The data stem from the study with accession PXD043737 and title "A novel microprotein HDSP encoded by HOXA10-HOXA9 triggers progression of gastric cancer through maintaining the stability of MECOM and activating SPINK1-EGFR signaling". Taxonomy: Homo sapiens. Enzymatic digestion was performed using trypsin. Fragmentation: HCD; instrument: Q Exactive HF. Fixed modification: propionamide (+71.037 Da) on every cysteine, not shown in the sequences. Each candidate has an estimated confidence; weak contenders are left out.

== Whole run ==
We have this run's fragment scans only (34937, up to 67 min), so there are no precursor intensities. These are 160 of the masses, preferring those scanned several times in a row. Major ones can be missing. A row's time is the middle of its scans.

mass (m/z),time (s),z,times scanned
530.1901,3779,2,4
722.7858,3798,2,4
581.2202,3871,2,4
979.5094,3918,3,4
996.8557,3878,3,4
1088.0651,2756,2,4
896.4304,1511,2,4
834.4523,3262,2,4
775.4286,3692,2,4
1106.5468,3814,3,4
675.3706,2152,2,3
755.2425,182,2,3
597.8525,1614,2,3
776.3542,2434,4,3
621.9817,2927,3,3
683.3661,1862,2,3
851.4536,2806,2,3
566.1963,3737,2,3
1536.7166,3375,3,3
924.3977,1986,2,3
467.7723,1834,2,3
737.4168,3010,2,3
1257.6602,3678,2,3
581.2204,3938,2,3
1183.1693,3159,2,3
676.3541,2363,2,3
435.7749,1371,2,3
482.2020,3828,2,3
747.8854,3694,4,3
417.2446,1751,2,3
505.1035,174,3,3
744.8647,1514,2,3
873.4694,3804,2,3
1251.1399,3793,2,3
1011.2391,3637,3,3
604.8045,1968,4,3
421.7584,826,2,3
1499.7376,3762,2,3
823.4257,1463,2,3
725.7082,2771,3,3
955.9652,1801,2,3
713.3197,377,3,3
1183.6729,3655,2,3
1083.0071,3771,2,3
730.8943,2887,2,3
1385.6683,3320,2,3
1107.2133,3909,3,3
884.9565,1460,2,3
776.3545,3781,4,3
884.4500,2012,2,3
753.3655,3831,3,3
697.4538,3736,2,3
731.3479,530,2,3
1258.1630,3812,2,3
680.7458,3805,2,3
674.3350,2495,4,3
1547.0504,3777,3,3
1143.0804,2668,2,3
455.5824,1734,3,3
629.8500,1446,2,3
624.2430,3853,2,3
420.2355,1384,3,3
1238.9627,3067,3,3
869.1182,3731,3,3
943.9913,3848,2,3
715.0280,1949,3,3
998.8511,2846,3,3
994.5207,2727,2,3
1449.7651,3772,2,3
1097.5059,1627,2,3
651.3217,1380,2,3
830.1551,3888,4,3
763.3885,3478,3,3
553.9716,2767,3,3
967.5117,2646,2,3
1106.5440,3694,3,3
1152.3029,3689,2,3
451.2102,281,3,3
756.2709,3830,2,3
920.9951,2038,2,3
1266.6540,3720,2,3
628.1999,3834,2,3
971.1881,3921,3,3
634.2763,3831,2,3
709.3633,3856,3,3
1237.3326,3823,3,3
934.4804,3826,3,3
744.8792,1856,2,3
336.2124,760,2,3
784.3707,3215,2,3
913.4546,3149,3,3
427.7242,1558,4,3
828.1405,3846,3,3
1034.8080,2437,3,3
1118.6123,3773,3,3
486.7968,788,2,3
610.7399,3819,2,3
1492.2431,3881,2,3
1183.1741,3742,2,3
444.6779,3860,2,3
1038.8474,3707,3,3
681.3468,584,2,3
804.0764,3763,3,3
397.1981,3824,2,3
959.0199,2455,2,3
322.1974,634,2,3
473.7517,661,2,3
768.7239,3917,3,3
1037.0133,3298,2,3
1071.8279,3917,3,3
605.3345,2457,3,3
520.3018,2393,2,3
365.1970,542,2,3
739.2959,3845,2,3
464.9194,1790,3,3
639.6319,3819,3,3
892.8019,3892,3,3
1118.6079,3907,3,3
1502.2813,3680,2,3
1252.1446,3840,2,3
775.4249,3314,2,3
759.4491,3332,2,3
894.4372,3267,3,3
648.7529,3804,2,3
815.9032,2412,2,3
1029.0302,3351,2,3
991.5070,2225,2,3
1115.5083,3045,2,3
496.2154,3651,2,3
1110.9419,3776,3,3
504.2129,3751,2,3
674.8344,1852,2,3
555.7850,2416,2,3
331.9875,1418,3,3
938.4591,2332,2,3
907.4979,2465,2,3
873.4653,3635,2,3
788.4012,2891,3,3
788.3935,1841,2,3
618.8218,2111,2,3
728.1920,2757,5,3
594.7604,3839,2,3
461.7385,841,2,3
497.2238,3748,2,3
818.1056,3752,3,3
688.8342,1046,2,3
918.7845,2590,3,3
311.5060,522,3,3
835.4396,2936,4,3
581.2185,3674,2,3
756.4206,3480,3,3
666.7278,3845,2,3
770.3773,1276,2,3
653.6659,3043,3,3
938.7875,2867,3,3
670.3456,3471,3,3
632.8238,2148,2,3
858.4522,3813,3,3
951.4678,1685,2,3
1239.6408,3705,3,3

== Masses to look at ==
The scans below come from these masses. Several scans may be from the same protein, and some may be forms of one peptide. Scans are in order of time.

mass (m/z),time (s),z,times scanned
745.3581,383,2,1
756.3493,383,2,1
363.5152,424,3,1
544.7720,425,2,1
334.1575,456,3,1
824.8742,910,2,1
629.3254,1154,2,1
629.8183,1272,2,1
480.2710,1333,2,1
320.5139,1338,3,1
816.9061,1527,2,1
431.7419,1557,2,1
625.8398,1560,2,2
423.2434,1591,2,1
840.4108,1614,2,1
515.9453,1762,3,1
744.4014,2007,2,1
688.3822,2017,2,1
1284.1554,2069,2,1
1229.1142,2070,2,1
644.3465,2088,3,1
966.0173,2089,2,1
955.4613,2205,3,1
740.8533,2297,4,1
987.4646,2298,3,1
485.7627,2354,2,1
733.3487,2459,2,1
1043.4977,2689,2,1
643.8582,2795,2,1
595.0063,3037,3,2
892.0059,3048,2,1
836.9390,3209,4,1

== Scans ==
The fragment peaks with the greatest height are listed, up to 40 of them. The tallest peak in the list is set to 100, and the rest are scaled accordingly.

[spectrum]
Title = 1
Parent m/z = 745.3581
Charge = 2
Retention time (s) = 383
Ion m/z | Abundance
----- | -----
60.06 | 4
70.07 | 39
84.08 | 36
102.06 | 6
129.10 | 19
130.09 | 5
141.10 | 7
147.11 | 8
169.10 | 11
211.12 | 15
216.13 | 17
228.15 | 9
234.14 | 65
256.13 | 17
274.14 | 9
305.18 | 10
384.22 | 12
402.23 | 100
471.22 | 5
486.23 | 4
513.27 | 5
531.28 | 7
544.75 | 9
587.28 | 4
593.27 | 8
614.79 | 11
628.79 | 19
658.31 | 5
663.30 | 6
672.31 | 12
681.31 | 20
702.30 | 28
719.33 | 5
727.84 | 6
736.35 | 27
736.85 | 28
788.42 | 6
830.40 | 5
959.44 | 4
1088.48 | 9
Marked peaks: {"147.11": "y_1 +K", "234.14": "y_2 +S", "305.18": "y_3 +A", "402.23": "y_4 +P", "531.28": "y_5 +E", "788.42": "y_7 +KE", "228.15": "b_2 +AR", "486.23": "b_4 +EE", "587.28": "b_5 +T", "702.30": "b_6 +D", "830.40": "b_7 +K", "959.44": "b_8 +E", "1088.48": "b_9 +E", "544.75": "b_9 2+", "593.27": "b_10 2+ +P", "628.79": "b_11 2+ +A", "672.31": "b_12 2+ +S", "129.10": "y_1-H2O", "130.09": "y_1-NH3", "216.13": "y_2-H2O", "384.22": "y_4-H2O", "513.27": "y_5-H2O", "211.12": "b_2-NH3", "471.22": "b_8-H2O 2+", "663.30": "b_12-H2O 2+", "736.35": "precursor-H2O 2+", "736.85": "precursor-NH3 2+", "141.10": "internal PA-CO", "169.10": "internal PA", "256.13": "internal PAS", "70.07": "P immonium", "84.08": "K-NH3 immonium", "102.06": "E immonium"}
Proposed peptide: AREETDKEEPASK, firm
From: Lupus La protein (SSB, P05455)

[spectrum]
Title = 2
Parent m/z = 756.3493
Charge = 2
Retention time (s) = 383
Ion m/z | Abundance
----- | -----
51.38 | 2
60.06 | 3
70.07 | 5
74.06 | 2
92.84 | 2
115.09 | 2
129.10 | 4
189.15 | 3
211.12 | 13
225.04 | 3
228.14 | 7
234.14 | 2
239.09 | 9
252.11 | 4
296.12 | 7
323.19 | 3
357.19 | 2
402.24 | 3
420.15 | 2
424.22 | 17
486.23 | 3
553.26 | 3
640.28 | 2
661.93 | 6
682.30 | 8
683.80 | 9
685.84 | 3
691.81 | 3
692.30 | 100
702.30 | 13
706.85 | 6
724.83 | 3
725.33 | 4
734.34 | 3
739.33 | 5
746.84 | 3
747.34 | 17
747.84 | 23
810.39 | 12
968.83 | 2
Compared with scan 1, this peptide measures about 21.98 Da heavier. The peaks in common include that scan's b_2, b_4, b_6, y_2 and y_4. Moved by the same mass: that scan's y_5 to 553.26, y_7 to 810.39.
Marked peaks: {"234.14": "y_2 +SK", "402.24": "y_4 +PA", "553.26": "y_5 +E[+21.9819]", "682.30": "y_6 +E", "810.39": "y_7 +K", "228.14": "b_2 +AR", "357.19": "b_3 +E", "486.23": "b_4 +E", "702.30": "b_6 +TD", "129.10": "y_1-H2O", "211.12": "b_2-NH3", "747.34": "precursor-H2O 2+", "747.84": "precursor-NH3 2+", "70.07": "P immonium", "74.06": "T immonium"}
Proposed peptide: AREETDKEEPASK and a sodium ion in place of a proton (+21.982 Da), position not fixed by the fragments, good
From: Lupus La protein (SSB, P05455)

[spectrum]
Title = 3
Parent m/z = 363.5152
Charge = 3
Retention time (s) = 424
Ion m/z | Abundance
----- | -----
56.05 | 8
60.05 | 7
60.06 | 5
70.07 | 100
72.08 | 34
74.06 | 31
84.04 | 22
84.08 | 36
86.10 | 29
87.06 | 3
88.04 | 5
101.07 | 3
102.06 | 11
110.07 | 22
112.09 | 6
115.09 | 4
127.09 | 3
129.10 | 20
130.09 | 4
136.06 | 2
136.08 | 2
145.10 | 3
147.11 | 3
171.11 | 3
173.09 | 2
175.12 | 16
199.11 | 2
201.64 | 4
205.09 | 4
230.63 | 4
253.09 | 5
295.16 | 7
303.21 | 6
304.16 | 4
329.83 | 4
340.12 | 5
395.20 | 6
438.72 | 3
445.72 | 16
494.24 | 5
Marked peaks: {"175.12": "y_1 +R", "304.16": "y_2 +E", "230.63": "y_3 2+ +R", "295.16": "y_4 2+ +E", "395.20": "y_6 2+ +AE", "445.72": "y_7 2+ +T", "494.24": "y_8 2+ +P", "329.83": "y_8 3+", "199.11": "b_2 +TP", "74.06": "a_1", "171.11": "a_2", "145.10": "internal TA-CO", "173.09": "internal TA", "70.07": "P immonium", "84.04": "E-H2O immonium", "102.06": "E immonium", "112.09": "R-NH3 immonium"}
Proposed peptide: TPTAEERER, firm
From: Alpha-ketoglutarate-dependent dioxygenase FTO (FTO, Q9C0B1)

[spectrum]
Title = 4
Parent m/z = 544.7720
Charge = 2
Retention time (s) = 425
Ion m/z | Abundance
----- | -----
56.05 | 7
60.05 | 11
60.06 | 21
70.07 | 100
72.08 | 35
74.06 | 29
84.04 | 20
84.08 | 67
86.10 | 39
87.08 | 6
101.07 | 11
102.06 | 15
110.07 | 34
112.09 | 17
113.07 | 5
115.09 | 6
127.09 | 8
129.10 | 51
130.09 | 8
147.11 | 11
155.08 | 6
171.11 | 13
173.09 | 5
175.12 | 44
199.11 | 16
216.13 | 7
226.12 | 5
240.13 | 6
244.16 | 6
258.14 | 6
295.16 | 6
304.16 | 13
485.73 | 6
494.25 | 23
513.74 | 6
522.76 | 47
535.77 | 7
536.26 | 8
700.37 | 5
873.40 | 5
The same neutral mass as scan 3, at another charge and at about the same time. Shared peaks include that scan's b_2, y_1, y_2, y_4 2+ and y_8 2+.
Marked peaks: {"175.12": "y_1 +R", "304.16": "y_2 +E", "295.16": "y_4 2+ +ER", "494.25": "y_8 2+", "199.11": "b_2 +TP", "873.40": "y_7-NH3", "485.73": "y_8-NH3 2+", "74.06": "a_1", "171.11": "a_2", "535.77": "precursor-H2O 2+", "70.07": "P immonium", "84.04": "E-H2O immonium", "102.06": "E immonium", "112.09": "R-NH3 immonium", "536.26": "precursor-H2O 2+ M+1"}
Proposed peptide: TPTAEERER, firm
From: Alpha-ketoglutarate-dependent dioxygenase FTO (FTO, Q9C0B1)

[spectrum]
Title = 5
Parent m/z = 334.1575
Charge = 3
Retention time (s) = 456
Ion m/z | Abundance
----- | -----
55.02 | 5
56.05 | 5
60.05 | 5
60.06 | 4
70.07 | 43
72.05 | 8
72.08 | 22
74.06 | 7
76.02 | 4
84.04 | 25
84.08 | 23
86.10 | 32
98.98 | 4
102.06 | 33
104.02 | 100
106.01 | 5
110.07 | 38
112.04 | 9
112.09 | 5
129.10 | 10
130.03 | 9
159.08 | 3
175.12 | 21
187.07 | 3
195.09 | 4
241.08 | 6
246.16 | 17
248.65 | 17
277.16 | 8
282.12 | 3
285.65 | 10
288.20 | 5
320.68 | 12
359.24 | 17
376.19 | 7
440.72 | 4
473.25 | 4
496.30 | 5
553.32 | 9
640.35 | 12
Marked peaks: {"175.12": "y_1 +R", "246.16": "y_2 +A", "359.24": "y_3 +L", "496.30": "y_4 +H", "248.65": "y_4 2+", "553.32": "y_5 +G", "277.16": "y_5 2+", "640.35": "y_6 +S", "320.68": "y_6 2+", "376.19": "y_7-H2O 2+", "282.12": "internal SGH", "60.05": "S immonium", "84.04": "E-H2O immonium", "86.10": "L/I immonium", "102.06": "E immonium", "110.07": "H immonium", "112.09": "R-NH3 immonium"}
Proposed peptide: CGESGHLAR, firm
From: CCHC-type zinc finger nucleic acid binding protein (CNBP, P62633)

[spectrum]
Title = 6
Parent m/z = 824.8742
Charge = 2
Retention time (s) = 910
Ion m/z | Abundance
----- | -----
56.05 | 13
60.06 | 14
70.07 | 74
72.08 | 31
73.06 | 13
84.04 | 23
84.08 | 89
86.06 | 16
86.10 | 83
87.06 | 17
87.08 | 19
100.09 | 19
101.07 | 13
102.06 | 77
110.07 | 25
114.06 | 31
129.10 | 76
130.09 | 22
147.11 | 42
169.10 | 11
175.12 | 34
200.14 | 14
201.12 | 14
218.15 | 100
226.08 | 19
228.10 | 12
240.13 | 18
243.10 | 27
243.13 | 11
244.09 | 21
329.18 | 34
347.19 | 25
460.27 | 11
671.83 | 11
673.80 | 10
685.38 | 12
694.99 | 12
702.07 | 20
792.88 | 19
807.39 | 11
Marked peaks: {"147.11": "y_1 +K", "218.15": "y_2 +A", "347.19": "y_3 +E", "460.27": "y_4 +L", "114.06": "b_1 +[+42.0106]-A", "243.10": "b_2 +E", "129.10": "y_1-H2O", "130.09": "y_1-NH3", "200.14": "y_2-H2O", "201.12": "y_2-NH3", "329.18": "y_3-H2O", "685.38": "y_7-CH4SO", "86.06": "a_1", "792.88": "precursor-CH4SO 2+", "84.04": "E-H2O immonium", "84.08": "K-NH3 immonium", "86.10": "L/I immonium", "87.06": "N immonium", "102.06": "E immonium"}
Proposed peptide: [+42.0106]-AENGDNEKM[+15.9949]AALEAK, good
From: Lupus La protein (SSB, P05455)

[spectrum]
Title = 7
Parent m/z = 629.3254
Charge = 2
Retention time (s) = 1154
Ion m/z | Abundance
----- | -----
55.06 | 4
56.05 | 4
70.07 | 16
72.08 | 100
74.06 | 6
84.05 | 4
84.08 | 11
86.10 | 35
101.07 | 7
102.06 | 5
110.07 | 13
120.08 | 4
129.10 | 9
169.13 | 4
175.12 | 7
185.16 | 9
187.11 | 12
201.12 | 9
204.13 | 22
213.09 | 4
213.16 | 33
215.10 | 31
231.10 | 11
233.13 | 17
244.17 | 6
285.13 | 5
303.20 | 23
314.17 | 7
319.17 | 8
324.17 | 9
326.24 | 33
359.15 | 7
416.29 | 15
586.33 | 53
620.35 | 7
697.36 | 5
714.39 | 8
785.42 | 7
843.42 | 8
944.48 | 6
Marked peaks: {"175.12": "y_1 +R", "319.17": "y_3 +SG", "586.33": "y_6 +PGL", "714.39": "y_7 +Q", "843.42": "y_8 +E", "944.48": "y_9 +T", "215.10": "b_2 +VD", "314.17": "b_3 +V", "697.36": "y_7-NH3", "187.11": "a_2", "201.12": "internal VT", "213.09": "internal TE-H2O", "231.10": "internal TE", "359.15": "internal TEQ", "70.07": "P immonium", "72.08": "V immonium", "74.06": "T immonium", "84.05": "E-H2O immonium", "86.10": "L/I immonium", "101.07": "Q immonium", "102.06": "E immonium"}
Proposed peptide: VDVTEQPGLSGR, firm
From: Thioredoxin-related transmembrane protein 1 (TMX1, Q9H3N1)

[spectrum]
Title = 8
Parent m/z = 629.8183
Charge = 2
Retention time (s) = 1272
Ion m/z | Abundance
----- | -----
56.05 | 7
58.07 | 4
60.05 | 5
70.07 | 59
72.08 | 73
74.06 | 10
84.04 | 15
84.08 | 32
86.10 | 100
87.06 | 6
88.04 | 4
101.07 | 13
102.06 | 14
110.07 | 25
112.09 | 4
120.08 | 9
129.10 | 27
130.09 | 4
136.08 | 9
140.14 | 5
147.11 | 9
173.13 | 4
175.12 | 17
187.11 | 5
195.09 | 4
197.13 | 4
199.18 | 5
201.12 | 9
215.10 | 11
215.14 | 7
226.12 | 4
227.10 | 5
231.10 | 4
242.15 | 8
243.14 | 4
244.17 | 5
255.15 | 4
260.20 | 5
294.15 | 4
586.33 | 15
Marked peaks: no assignments
Proposed peptide: not identified

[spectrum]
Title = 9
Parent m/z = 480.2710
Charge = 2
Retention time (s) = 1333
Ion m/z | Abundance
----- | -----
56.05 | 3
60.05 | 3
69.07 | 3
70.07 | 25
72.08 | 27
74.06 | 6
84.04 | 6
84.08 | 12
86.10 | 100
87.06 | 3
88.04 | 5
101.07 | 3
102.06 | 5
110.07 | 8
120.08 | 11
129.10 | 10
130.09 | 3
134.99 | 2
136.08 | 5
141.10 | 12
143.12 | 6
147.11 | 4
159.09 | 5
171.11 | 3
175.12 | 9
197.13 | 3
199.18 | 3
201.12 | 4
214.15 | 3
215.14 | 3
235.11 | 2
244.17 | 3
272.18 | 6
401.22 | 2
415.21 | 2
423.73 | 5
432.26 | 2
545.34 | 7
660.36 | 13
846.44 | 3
Marked peaks: {"175.12": "y_1 +R", "432.26": "y_3 +KE", "545.34": "y_4 +L", "660.36": "y_5 +D", "846.44": "y_6 +W", "423.73": "y_6 2+", "415.21": "y_6-NH3 2+", "272.18": "a_2", "84.04": "E-H2O immonium", "84.08": "K-NH3 immonium", "86.10": "L/I immonium", "88.04": "D immonium", "102.06": "E immonium", "159.09": "W immonium"}
Proposed peptide: IWDLKER, firm
From: Pre-mRNA-processing factor 19 (PRPF19, Q9UMS4)

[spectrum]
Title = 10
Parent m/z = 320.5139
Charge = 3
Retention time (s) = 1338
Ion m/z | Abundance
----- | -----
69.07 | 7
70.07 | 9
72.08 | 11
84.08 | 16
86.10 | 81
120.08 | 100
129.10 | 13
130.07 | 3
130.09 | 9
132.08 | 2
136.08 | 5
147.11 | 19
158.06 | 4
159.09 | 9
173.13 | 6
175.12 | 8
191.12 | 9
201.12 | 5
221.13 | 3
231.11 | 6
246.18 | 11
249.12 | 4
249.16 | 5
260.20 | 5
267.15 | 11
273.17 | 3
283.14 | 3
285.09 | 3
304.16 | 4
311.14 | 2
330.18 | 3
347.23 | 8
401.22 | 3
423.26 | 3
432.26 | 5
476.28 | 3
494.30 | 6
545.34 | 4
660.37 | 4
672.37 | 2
The same neutral mass as scan 9, at another charge and at about the same time. The peaks in common include that scan's y_1, y_3, y_4 and y_5.
Marked peaks: {"175.12": "y_1 +R", "304.16": "y_2 +E", "432.26": "y_3 +K", "545.34": "y_4 +L", "273.17": "y_4 2+", "660.37": "y_5 +D", "84.08": "K-NH3 immonium", "86.10": "L/I immonium", "159.09": "W immonium"}
Proposed peptide: IWDLKER, firm
From: Pre-mRNA-processing factor 19 (PRPF19, Q9UMS4)

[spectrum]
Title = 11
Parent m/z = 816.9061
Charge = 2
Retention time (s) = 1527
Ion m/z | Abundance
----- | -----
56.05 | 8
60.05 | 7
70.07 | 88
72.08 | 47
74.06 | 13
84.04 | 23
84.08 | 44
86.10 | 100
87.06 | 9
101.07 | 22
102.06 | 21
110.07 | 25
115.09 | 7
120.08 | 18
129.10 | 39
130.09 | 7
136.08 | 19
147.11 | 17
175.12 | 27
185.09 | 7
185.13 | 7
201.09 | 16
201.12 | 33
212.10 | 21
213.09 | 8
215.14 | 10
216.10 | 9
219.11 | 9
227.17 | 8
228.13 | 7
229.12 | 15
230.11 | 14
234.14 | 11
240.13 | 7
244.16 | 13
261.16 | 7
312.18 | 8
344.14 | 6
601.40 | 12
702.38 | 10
Marked peaks: {"175.12": "y_1 +R", "702.38": "y_6", "230.11": "b_2 +QT", "212.10": "b_2-H2O", "213.09": "b_2-NH3", "101.07": "a_1", "60.05": "S immonium", "70.07": "P immonium", "74.06": "T immonium", "84.04": "E-H2O immonium", "86.10": "L/I immonium", "102.06": "E immonium"}
Proposed peptide: QTAEETGLTPLETSR, tentative
From: Cell division cycle protein 16 homolog (CDC16, Q13042), if the peptide is right

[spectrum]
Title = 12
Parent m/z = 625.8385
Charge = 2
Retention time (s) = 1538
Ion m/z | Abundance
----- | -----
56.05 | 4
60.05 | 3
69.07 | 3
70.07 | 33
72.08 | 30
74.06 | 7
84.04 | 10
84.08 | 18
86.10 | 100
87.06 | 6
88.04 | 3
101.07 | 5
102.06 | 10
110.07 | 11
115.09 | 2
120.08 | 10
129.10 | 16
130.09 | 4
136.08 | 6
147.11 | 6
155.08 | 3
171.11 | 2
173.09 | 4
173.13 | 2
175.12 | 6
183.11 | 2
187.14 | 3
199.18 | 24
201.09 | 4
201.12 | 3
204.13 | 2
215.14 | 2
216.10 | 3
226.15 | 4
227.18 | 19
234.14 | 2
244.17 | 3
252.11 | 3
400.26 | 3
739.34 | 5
Marked peaks: {"147.11": "y_1 +K", "739.34": "y_6", "227.18": "b_2 +IL", "129.10": "y_1-H2O", "130.09": "y_1-NH3", "199.18": "a_2", "155.08": "internal PG", "171.11": "internal IG", "70.07": "P immonium", "74.06": "T immonium", "84.08": "K-NH3 immonium", "86.10": "L/I immonium", "87.06": "N immonium", "136.08": "Y immonium"}
Proposed peptide: ILIGNPGCTYK picked at isotope +1, tentative; KALDDM[+15.9949]ISTLK, speculative
More than one sequence is compatible with the scan.
From: Alpha-ketoglutarate-dependent dioxygenase FTO (FTO, Q9C0B1), if the peptide is right

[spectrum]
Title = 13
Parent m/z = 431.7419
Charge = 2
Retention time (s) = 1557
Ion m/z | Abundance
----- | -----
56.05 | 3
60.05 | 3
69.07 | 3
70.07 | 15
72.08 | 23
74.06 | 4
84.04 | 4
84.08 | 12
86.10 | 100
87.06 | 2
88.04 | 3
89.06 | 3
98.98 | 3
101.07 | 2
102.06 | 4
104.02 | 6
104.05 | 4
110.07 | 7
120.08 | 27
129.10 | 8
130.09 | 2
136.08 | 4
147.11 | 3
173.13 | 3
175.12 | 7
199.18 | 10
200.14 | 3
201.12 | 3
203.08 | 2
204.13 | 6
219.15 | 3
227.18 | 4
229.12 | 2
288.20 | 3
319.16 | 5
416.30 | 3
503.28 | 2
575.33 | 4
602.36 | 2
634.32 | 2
Marked peaks: {"175.12": "y_1 +R", "288.20": "y_2 +L", "575.33": "y_4 +CL", "60.05": "a_1", "86.10": "L/I immonium"}
Proposed peptide: SSICLLR, fair; SNKNKSGK, speculative
More than one sequence is compatible with the scan.
From: Cell division cycle protein 16 homolog (CDC16, Q13042) (or a close relative), if the peptide is right

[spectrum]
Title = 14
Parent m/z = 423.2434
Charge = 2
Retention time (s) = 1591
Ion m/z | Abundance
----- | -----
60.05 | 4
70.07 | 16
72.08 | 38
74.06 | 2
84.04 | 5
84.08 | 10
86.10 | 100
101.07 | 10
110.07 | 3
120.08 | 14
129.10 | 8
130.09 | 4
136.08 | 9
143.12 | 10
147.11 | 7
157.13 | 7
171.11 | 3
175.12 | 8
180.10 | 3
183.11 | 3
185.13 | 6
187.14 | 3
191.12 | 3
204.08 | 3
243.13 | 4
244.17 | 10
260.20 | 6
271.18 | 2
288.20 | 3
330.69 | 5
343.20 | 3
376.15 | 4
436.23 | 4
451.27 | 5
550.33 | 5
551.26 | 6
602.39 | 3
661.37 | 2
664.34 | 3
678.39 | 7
Marked peaks: {"147.11": "y_1 +K", "260.20": "y_2 +I", "376.15": "b_3 +YPD", "129.10": "y_1-H2O", "130.09": "y_1-NH3", "70.07": "P immonium", "84.08": "K-NH3 immonium", "86.10": "L/I immonium", "136.08": "Y immonium"}
Proposed peptide: YPDPLIK, tentative; LM[+15.9949]DLLPK, speculative
More than one sequence is compatible with the scan.

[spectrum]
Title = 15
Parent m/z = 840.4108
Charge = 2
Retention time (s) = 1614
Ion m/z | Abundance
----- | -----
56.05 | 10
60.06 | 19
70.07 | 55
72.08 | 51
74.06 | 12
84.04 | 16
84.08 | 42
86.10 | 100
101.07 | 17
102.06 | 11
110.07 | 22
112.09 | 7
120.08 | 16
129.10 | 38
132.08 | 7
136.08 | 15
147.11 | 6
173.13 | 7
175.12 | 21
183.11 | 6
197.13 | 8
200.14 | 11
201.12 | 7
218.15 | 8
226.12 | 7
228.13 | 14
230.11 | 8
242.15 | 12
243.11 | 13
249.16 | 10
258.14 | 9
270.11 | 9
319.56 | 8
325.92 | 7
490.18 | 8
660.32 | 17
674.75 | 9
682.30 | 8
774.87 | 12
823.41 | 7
Marked peaks: no assignments
Proposed peptide: not identified

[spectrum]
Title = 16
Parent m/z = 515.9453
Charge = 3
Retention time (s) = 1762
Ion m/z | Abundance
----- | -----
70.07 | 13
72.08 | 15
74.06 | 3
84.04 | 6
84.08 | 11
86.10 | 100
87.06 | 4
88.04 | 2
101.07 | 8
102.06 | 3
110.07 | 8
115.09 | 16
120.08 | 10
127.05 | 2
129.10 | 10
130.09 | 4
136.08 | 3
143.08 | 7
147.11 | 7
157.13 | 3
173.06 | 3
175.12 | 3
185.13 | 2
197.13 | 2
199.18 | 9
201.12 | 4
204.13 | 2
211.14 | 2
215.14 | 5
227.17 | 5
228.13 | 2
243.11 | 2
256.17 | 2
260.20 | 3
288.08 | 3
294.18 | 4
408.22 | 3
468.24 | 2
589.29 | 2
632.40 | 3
Marked peaks: {"147.11": "y_1 +K", "74.06": "y_1 2+", "294.18": "y_2 +F", "408.22": "y_3 +N", "468.24": "y_7 2+", "589.29": "y_9 2+ +NQ", "143.08": "b_2 +AA", "256.17": "b_3 +L", "129.10": "y_1-H2O", "130.09": "y_1-NH3", "115.09": "a_2", "157.13": "internal AL-CO", "185.13": "internal AL", "199.18": "internal LL-CO", "227.17": "internal LL", "228.13": "internal LN", "243.11": "internal NQ", "72.08": "V immonium", "84.04": "Q-NH3 immonium", "84.08": "K-NH3 immonium", "86.10": "L/I immonium", "87.06": "N immonium", "101.07": "Q immonium", "110.07": "H immonium", "120.08": "F immonium", "136.08": "Y immonium"}
Proposed peptide: AALLNQHYQVNFK, firm
From: Bifunctional glutamate/proline--tRNA ligase (EPRS1, P07814)

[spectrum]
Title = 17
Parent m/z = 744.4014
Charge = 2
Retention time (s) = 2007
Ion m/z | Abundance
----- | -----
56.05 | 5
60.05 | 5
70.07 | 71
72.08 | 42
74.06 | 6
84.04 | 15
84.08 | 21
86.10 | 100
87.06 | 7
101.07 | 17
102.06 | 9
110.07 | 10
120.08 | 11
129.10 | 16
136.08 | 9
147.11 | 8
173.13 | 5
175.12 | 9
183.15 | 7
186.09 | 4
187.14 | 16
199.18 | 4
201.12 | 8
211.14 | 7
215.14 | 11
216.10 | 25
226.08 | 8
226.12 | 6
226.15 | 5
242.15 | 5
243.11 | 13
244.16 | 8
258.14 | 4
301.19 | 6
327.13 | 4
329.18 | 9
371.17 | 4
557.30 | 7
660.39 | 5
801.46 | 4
Marked peaks: {"175.12": "y_1 +R", "801.46": "y_8", "216.10": "b_3 +SGA", "329.18": "b_4 +L", "60.05": "a_1", "301.19": "a_4", "242.15": "internal GAL", "72.08": "V immonium", "86.10": "L/I immonium", "87.06": "N immonium"}
Proposed peptide: SGALLACGIVNSGVR, good
From: 26S proteasome non-ATPase regulatory subunit 2 (PSMD2, Q13200)

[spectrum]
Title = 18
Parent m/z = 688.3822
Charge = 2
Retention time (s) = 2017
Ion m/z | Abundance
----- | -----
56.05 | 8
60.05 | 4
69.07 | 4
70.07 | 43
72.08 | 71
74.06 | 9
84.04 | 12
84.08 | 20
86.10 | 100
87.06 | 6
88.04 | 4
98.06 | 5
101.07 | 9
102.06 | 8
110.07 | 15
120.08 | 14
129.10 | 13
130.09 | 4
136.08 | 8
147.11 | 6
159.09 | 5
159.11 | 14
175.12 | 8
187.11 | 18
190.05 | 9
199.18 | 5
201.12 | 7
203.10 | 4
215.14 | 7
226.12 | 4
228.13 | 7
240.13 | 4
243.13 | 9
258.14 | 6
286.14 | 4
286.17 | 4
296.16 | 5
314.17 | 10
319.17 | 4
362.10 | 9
Marked peaks: {"175.12": "y_1 +R", "319.17": "y_3 +GS", "187.11": "b_2 +SV", "286.17": "b_3 +V", "60.05": "a_1", "159.11": "a_2", "201.12": "internal SI", "228.13": "internal IN", "240.13": "internal GSI-H2O", "258.14": "internal GSI", "72.08": "V immonium", "74.06": "T immonium", "86.10": "L/I immonium", "87.06": "N immonium"}
Proposed peptide: SVVSGSINTVLGSR, good
From: Perilipin-2 (PLIN2, Q99541)

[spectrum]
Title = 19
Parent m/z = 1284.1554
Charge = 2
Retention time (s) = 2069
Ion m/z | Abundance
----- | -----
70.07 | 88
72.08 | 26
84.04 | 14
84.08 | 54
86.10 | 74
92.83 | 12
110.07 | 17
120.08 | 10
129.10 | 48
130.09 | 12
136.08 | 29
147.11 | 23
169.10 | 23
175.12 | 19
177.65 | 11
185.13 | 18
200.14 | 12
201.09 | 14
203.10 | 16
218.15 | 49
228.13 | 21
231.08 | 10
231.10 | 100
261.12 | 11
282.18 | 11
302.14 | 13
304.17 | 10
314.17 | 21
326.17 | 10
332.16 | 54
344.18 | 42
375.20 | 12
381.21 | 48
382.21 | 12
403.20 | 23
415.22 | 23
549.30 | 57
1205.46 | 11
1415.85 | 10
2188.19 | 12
Marked peaks: {"147.11": "y_1 +K", "218.15": "y_2 +A", "381.21": "y_3 +Y", "549.30": "y_5 +PA", "231.10": "b_2 +TE", "344.18": "b_3 +L", "415.22": "b_4 +A", "129.10": "y_1-H2O", "130.09": "y_1-NH3", "200.14": "y_2-H2O", "326.17": "b_3-H2O", "203.10": "a_2", "169.10": "internal PA", "185.13": "internal LA", "201.09": "internal AE", "261.12": "internal YP", "282.18": "internal PIA", "314.17": "internal ELA", "332.16": "internal YPA", "403.20": "internal PAYA", "70.07": "P immonium", "72.08": "V immonium", "84.04": "E-H2O immonium", "84.08": "K-NH3 immonium", "86.10": "L/I immonium", "136.08": "Y immonium"}
Proposed peptide: TELAEPIAIRPTSETVM[+15.9949]YPAYAK, good
From: Bifunctional glutamate/proline--tRNA ligase (EPRS1, P07814)

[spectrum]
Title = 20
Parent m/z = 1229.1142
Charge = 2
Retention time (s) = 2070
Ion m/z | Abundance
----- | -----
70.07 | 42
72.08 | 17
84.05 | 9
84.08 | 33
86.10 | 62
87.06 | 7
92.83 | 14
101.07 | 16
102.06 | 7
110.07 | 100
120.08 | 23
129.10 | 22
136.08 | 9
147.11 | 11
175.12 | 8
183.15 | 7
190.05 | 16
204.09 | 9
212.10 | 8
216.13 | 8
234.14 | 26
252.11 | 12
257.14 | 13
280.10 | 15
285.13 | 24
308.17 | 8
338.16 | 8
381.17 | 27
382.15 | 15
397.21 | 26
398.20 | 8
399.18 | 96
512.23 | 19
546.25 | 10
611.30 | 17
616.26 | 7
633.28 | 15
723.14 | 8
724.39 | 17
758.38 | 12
Marked peaks: {"147.11": "y_1 +K", "234.14": "y_2 +S", "397.21": "y_3 +Y", "512.23": "y_4 +D", "611.30": "y_5 +V", "724.39": "y_6 +L", "399.18": "b_3 +FNH", "546.25": "b_4 +F", "633.28": "b_5 +S", "129.10": "y_1-H2O", "216.13": "y_2-H2O", "381.17": "b_3-H2O", "382.15": "b_3-NH3", "252.11": "internal NH", "257.14": "internal HF-CO", "285.13": "internal HF", "308.17": "internal GHI", "72.08": "V immonium", "84.08": "K-NH3 immonium", "86.10": "L/I immonium", "87.06": "N immonium", "110.07": "H immonium", "120.08": "F immonium", "136.08": "Y immonium"}
Proposed peptide: FNHFSLTLNTNHGHILVDYSK, good
From: Glucose-6-phosphate isomerase (GPI, P06744)

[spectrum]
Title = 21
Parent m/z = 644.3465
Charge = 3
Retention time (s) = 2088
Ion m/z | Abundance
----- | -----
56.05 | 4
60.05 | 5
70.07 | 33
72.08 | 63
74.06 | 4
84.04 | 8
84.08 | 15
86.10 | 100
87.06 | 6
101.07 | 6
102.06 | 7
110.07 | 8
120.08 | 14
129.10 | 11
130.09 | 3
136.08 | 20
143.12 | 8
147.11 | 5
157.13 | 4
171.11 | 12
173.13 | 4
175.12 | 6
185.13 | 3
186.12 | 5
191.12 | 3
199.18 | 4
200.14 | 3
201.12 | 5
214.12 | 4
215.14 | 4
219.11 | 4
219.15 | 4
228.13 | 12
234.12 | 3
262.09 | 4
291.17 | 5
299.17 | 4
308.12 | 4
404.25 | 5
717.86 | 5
Marked peaks: {"147.11": "y_1 +K", "74.06": "y_1 2+", "291.17": "y_3 +GS", "404.25": "y_4 +I", "717.86": "y_13 2+", "171.11": "b_2 +VA", "129.10": "y_1-H2O", "130.09": "y_1-NH3", "143.12": "a_2", "157.13": "internal AL-CO", "185.13": "internal AL", "186.12": "internal NV-CO", "200.14": "internal LN-CO", "214.12": "internal NV", "228.13": "internal LN", "262.09": "internal SC", "299.17": "internal ALN", "60.05": "S immonium", "72.08": "V immonium", "84.08": "K-NH3 immonium", "86.10": "L/I immonium", "87.06": "N immonium"}
Proposed peptide: VALNVSCANLLDKDIGSK, good
From: Copine-3 (CPNE3, O75131)

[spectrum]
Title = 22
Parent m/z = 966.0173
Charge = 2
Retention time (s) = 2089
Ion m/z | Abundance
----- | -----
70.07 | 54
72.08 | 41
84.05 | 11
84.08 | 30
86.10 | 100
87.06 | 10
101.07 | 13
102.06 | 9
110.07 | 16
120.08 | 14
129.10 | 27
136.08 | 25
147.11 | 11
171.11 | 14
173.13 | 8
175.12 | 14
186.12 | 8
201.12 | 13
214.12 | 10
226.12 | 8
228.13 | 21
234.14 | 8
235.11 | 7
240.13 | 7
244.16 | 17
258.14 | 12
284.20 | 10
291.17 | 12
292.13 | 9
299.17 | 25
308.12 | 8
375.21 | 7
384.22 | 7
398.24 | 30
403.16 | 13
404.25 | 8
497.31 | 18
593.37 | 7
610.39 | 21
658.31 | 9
Same neutral mass as scan 21, in a different charge state and at about the same time. Shared peaks include scan 21's b_2, y_1, y_3 and y_4.
Marked peaks: {"147.11": "y_1 +K", "234.14": "y_2 +S", "291.17": "y_3 +G", "404.25": "y_4 +I", "171.11": "b_2 +VA", "284.20": "b_3 +L", "398.24": "b_4 +N", "497.31": "b_5 +V", "129.10": "y_1-H2O", "240.13": "internal IGS-H2O", "258.14": "internal IGS", "299.17": "internal ALN", "72.08": "V immonium", "84.08": "K-NH3 immonium", "86.10": "L/I immonium", "87.06": "N immonium"}
Proposed peptide: VALNVSCANLLDKDIGSK, good
From: Copine-3 (CPNE3, O75131)

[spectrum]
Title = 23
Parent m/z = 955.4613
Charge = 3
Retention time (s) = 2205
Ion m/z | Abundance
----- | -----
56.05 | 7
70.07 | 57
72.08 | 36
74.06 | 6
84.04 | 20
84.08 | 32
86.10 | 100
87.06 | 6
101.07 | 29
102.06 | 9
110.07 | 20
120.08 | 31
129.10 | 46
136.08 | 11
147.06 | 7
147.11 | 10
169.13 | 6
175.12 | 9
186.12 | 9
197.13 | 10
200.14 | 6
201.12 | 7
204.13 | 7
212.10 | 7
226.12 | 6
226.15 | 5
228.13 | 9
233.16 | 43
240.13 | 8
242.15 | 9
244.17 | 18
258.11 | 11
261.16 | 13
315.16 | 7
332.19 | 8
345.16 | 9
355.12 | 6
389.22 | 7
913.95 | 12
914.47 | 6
Marked peaks: no assignments
Proposed peptide: unassigned

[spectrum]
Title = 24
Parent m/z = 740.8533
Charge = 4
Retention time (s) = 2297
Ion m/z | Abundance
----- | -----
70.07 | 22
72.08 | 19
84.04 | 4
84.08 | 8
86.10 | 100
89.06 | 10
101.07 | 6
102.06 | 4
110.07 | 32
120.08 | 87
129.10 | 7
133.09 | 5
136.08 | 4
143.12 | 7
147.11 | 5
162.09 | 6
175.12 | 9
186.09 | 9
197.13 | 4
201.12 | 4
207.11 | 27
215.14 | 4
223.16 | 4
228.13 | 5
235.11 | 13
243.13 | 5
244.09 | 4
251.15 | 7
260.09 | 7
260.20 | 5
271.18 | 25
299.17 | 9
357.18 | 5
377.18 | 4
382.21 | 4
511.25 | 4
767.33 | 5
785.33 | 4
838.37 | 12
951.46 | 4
Marked peaks: {"147.11": "y_1 +K", "260.20": "y_2 +I", "235.11": "b_2 +FS", "129.10": "y_1-H2O", "207.11": "a_2", "215.14": "internal EI-CO", "223.16": "internal LH-CO", "243.13": "internal EI", "244.09": "internal DQ", "251.15": "internal LH", "260.09": "internal SGD", "84.04": "E-H2O immonium", "84.08": "K-NH3 immonium", "86.10": "L/I immonium", "101.07": "Q immonium", "102.06": "E immonium", "110.07": "H immonium", "120.08": "F immonium"}
Proposed peptide: FSGDLDDQTCREDLHILFSNHGEIK, tentative
From: Lupus La protein (SSB, P05455), if the peptide is right

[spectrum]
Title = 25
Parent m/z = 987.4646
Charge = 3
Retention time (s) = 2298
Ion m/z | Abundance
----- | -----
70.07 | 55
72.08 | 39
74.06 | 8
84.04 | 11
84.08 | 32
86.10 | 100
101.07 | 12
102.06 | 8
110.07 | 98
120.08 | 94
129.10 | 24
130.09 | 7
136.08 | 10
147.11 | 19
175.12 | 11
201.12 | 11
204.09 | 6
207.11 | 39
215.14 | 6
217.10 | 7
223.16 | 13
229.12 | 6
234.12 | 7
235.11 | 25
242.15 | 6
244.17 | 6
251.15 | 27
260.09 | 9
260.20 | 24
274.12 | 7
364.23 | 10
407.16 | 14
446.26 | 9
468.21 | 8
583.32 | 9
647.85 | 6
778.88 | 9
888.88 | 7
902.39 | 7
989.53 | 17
Marked peaks: {"147.11": "y_1 +K", "74.06": "y_1 2+", "260.20": "y_2 +I", "446.26": "y_4 +GE", "583.32": "y_5 +H", "647.85": "y_11 2+", "235.11": "b_2 +FS", "407.16": "b_4 +GD", "902.39": "b_15 2+", "129.10": "y_1-H2O", "130.09": "y_1-NH3", "217.10": "b_2-H2O", "274.12": "b_3-H2O", "207.11": "a_2", "201.12": "internal DL-CO", "223.16": "internal LH-CO", "229.12": "internal DL", "251.15": "internal LH", "260.09": "internal SGD", "364.23": "internal LHI", "84.04": "E-H2O immonium", "84.08": "K-NH3 immonium", "86.10": "L/I immonium", "101.07": "Q immonium", "102.06": "E immonium", "110.07": "H immonium", "120.08": "F immonium"}
Proposed peptide: FSGDLDDQTCREDLHILFSNHGEIK, good
From: Lupus La protein (SSB, P05455)

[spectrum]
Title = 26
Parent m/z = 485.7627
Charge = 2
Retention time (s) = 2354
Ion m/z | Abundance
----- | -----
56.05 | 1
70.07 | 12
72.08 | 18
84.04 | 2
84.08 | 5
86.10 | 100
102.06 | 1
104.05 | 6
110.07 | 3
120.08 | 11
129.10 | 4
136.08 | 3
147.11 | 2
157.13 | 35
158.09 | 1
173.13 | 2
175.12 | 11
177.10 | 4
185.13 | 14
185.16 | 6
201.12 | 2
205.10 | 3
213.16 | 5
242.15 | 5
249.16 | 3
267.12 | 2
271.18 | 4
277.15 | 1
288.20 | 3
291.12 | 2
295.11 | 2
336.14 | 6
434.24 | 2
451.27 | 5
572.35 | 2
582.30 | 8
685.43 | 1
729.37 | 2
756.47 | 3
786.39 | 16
Marked peaks: {"175.12": "y_1 +R", "288.20": "y_2 +I", "451.27": "y_3 +Y", "582.30": "y_4 +M", "729.37": "y_5 +F", "786.39": "y_6 +G", "185.13": "b_2 +AL", "242.15": "b_3 +G", "158.09": "y_1-NH3", "271.18": "y_2-NH3", "434.24": "y_3-NH3", "157.13": "a_2", "177.10": "internal GF-CO", "205.10": "internal GF", "249.16": "internal YI-CO", "267.12": "internal MY-CO", "277.15": "internal YI", "295.11": "internal MY", "336.14": "internal GFM", "86.10": "L/I immonium", "104.05": "M immonium", "120.08": "F immonium", "136.08": "Y immonium"}
Proposed peptide: ALGFMYIR, firm
From: Pre-mRNA-splicing factor 38B (PRPF38B, Q5VTL8)

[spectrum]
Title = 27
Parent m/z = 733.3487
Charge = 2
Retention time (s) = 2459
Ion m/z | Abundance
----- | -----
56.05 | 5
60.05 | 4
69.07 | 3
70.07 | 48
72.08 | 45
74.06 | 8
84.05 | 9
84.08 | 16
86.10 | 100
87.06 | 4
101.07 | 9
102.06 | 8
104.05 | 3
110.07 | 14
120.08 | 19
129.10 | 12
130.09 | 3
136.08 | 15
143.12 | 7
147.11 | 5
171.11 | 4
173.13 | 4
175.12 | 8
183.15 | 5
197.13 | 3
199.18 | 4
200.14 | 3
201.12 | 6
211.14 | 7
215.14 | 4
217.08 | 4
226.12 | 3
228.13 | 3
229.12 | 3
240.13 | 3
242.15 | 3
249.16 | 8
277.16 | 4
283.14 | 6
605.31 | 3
Marked peaks: {"175.12": "y_1 +R", "605.31": "y_5", "101.07": "a_2", "72.08": "V immonium", "74.06": "T immonium", "84.05": "E-H2O immonium", "86.10": "L/I immonium", "102.06": "E immonium", "104.05": "M immonium"}
Proposed peptide: AGGGCVMTIGEMLR, tentative
From: Pre-mRNA-splicing factor 38B (PRPF38B, Q5VTL8), if the peptide is right

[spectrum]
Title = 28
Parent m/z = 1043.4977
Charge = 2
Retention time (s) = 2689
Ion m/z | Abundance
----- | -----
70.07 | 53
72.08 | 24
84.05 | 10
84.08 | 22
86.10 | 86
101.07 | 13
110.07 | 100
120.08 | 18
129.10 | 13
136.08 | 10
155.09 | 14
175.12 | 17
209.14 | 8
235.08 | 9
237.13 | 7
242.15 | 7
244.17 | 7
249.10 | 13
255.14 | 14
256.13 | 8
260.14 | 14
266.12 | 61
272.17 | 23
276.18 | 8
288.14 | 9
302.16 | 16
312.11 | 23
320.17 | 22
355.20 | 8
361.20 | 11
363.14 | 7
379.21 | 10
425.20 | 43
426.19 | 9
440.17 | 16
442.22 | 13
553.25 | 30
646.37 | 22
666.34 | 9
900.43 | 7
Marked peaks: {"175.12": "y_1 +R", "272.17": "y_2 +P", "646.37": "y_5 +FNL", "288.14": "b_2 +IC", "425.20": "b_3 +H", "553.25": "b_4 +Q", "666.34": "b_5 +I", "255.14": "y_2-NH3", "260.14": "a_2", "242.15": "internal QI", "266.12": "internal HQ", "312.11": "internal CH", "379.21": "internal HQI", "440.17": "internal CHQ", "70.07": "P immonium", "84.05": "E-H2O immonium", "86.10": "L/I immonium", "101.07": "Q immonium", "110.07": "H immonium", "120.08": "F immonium", "136.08": "Y immonium"}
Proposed peptide: ICHQIEYYFGDFNLPR, good
From: Lupus La protein (SSB, P05455)

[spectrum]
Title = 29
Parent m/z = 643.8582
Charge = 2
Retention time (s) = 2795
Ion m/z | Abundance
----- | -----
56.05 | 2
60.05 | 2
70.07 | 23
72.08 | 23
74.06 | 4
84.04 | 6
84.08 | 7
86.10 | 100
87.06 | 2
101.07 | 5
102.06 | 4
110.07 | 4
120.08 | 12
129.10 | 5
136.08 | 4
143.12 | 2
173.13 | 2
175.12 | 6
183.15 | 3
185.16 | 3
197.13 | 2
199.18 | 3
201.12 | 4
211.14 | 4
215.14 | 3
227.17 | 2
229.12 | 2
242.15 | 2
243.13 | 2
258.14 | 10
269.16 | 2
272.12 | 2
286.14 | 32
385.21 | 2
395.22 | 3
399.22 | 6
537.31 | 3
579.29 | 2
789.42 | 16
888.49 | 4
Marked peaks: {"175.12": "y_1 +R", "579.29": "y_4 +FQE", "789.42": "y_6 +PI", "395.22": "y_6 2+", "888.49": "y_7 +V", "286.14": "b_3 +DGL", "399.22": "b_4 +I", "258.14": "a_3", "183.15": "internal PI-CO", "197.13": "internal VP", "199.18": "internal LI-CO", "211.14": "internal PI", "227.17": "internal LI", "70.07": "P immonium", "72.08": "V immonium", "84.04": "E-H2O immonium", "86.10": "L/I immonium", "101.07": "Q immonium", "102.06": "E immonium", "120.08": "F immonium"}
Proposed peptide: DGLIVPIFQER, firm
From: Tissue alpha-L-fucosidase (FUCA1, P04066)

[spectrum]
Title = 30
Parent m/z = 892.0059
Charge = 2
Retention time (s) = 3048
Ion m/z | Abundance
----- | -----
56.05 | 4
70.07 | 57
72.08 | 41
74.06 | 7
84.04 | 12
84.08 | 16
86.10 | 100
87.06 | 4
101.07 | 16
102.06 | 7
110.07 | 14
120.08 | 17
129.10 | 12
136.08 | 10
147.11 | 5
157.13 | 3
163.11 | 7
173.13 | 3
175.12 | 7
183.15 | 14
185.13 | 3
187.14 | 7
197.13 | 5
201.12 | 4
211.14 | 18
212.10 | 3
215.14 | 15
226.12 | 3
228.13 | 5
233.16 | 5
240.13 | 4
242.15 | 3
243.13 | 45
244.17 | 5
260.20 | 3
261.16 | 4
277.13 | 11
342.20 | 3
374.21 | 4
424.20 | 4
Marked peaks: {"147.11": "y_1 +K", "260.20": "y_2 +L", "243.13": "b_2 +IE", "342.20": "b_3 +V", "129.10": "y_1-H2O", "215.14": "a_2", "173.13": "internal SL-CO", "183.15": "internal PL-CO", "197.13": "internal VP", "201.12": "internal SL", "211.14": "internal PL", "374.21": "internal PLY", "70.07": "P immonium", "72.08": "V immonium", "74.06": "T immonium", "84.04": "E-H2O immonium", "84.08": "K-NH3 immonium", "86.10": "L/I immonium", "101.07": "Q immonium", "102.06": "E immonium", "110.07": "H immonium", "136.08": "Y immonium"}
Proposed peptide: IEVPLYSLLEQTHLK, good
From: Heat shock protein 105 kDa (HSPH1, Q92598)

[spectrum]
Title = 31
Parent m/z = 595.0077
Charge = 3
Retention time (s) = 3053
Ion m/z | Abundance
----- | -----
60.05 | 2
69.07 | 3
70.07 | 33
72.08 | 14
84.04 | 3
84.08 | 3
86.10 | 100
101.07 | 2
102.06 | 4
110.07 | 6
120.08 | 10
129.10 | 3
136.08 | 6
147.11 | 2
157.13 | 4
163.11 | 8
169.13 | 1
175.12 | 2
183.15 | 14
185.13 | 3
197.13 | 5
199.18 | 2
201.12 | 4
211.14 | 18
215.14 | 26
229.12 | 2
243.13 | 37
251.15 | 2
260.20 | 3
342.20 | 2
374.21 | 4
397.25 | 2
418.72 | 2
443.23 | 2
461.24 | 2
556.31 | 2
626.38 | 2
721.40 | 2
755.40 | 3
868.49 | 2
The same neutral mass as scan 30, in a different charge state and at about the same time. The peaks in common include that scan's b_2, b_3, y_1 and y_2.
Marked peaks: {"147.11": "y_1 +K", "260.20": "y_2 +L", "397.25": "y_3 +H", "755.40": "y_6 +EQT", "868.49": "y_7 +L", "721.40": "y_12 2+", "243.13": "b_2 +IE", "342.20": "b_3 +V", "129.10": "y_1-H2O", "215.14": "a_2", "169.13": "internal VP-CO", "183.15": "internal PL-CO", "197.13": "internal VP", "201.12": "internal SL", "211.14": "internal PL", "229.12": "internal EV", "251.15": "internal HL", "374.21": "internal PLY", "461.24": "internal PLYS", "60.05": "S immonium", "70.07": "P immonium", "72.08": "V immonium", "84.04": "E-H2O immonium", "84.08": "K-NH3 immonium", "86.10": "L/I immonium", "101.07": "Q immonium", "102.06": "E immonium", "110.07": "H immonium", "136.08": "Y immonium"}
Proposed peptide: IEVPLYSLLEQTHLK, firm
From: Heat shock protein 105 kDa (HSPH1, Q92598)

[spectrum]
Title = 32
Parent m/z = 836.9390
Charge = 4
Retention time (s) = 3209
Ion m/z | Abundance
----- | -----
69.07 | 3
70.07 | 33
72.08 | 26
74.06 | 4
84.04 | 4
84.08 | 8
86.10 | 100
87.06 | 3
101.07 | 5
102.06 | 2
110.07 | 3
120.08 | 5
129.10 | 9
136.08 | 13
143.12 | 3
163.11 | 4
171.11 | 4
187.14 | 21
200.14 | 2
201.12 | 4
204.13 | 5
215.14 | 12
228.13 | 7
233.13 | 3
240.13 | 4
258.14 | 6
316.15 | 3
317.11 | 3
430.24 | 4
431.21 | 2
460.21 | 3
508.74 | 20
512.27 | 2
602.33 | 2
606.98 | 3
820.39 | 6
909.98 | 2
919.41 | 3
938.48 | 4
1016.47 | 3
Marked peaks: {"820.39": "y_8", "909.98": "y_17 2+", "606.98": "y_17 3+", "938.48": "y_18 2+ +G", "215.14": "b_2 +TI", "431.21": "b_4 +TD", "512.27": "b_5-H2O", "74.06": "a_1", "187.14": "a_2", "143.12": "internal IG-CO", "171.11": "internal IG", "200.14": "internal IN-CO", "201.12": "internal VT", "228.13": "internal IN", "316.15": "internal TDV", "317.11": "internal GGSD", "70.07": "P immonium", "72.08": "V immonium", "84.04": "E-H2O immonium", "84.08": "K-NH3 immonium", "86.10": "L/I immonium", "87.06": "N immonium", "102.06": "E immonium", "136.08": "Y immonium"}
Proposed peptide: TITDVINIGIGGSDLGPLM[+15.9949]VTEALKPYSSGGPR, tentative
From: Glucose-6-phosphate isomerase (GPI, P06744), if the peptide is right

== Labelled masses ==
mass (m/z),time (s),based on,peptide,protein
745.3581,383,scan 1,AREETDKEEPASK,SSB
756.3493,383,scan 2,AREETDKEEPASK with a sodium ion in place of a proton (+21.982 Da) (unlocalised),SSB
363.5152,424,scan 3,TPTAEERER,FTO
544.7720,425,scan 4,TPTAEERER,FTO
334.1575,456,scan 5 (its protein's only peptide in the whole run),CGESGHLAR,CNBP (rests on one peptide)
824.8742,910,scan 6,[+42.0106]-AENGDNEKM[+15.9949]AALEAK,SSB
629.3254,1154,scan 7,VDVTEQPGLSGR,TMX1
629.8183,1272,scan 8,not assigned,-
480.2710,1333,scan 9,IWDLKER,PRPF19
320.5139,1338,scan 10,IWDLKER,PRPF19
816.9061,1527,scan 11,QTAEETGLTPLETSR (uncertain),"CDC16, if the peptide is right"
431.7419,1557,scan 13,SSICLLR (uncertain),"CDC16 (or a close relative), if the peptide is right"
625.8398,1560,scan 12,ILIGNPGCTYK picked at isotope +1 (only a guess),"FTO, if the peptide is right"
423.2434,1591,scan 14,YPDPLIK (only a guess),-
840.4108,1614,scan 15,not assigned,-
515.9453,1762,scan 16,AALLNQHYQVNFK,EPRS1
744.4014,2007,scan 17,SGALLACGIVNSGVR,PSMD2
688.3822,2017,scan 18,SVVSGSINTVLGSR,PLIN2
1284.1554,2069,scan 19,TELAEPIAIRPTSETVM[+15.9949]YPAYAK,EPRS1
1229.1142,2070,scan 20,FNHFSLTLNTNHGHILVDYSK,GPI
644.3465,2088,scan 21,VALNVSCANLLDKDIGSK,CPNE3
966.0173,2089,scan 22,VALNVSCANLLDKDIGSK,CPNE3
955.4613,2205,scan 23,not assigned,-
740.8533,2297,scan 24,FSGDLDDQTCREDLHILFSNHGEIK (uncertain),"SSB, if the peptide is right"
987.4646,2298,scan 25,FSGDLDDQTCREDLHILFSNHGEIK,SSB
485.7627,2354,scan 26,ALGFMYIR,PRPF38B
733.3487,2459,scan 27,AGGGCVMTIGEMLR (uncertain),"PRPF38B, if the peptide is right"
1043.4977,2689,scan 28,ICHQIEYYFGDFNLPR,SSB
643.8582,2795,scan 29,DGLIVPIFQER,FUCA1
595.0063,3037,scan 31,IEVPLYSLLEQTHLK,HSPH1
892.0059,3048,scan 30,IEVPLYSLLEQTHLK,HSPH1
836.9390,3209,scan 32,TITDVINIGIGGSDLGPLM[+15.9949]VTEALKPYSSGGPR (uncertain),"GPI, if the peptide is right"

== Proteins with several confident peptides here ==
- Scans 1, 2, 6, 25 and 28: 4 peptides of Lupus La protein (SSB, P05455). These scans cover residues 2-32, 236-260 and 385-397 of its 408 residues. Scan 24 may belong here too.
- Scans 16 and 19: 2 peptides of Bifunctional glutamate/proline--tRNA ligase (EPRS1, P07814). These scans cover residues 217-229 and 1110-1132 of its 1512 residues.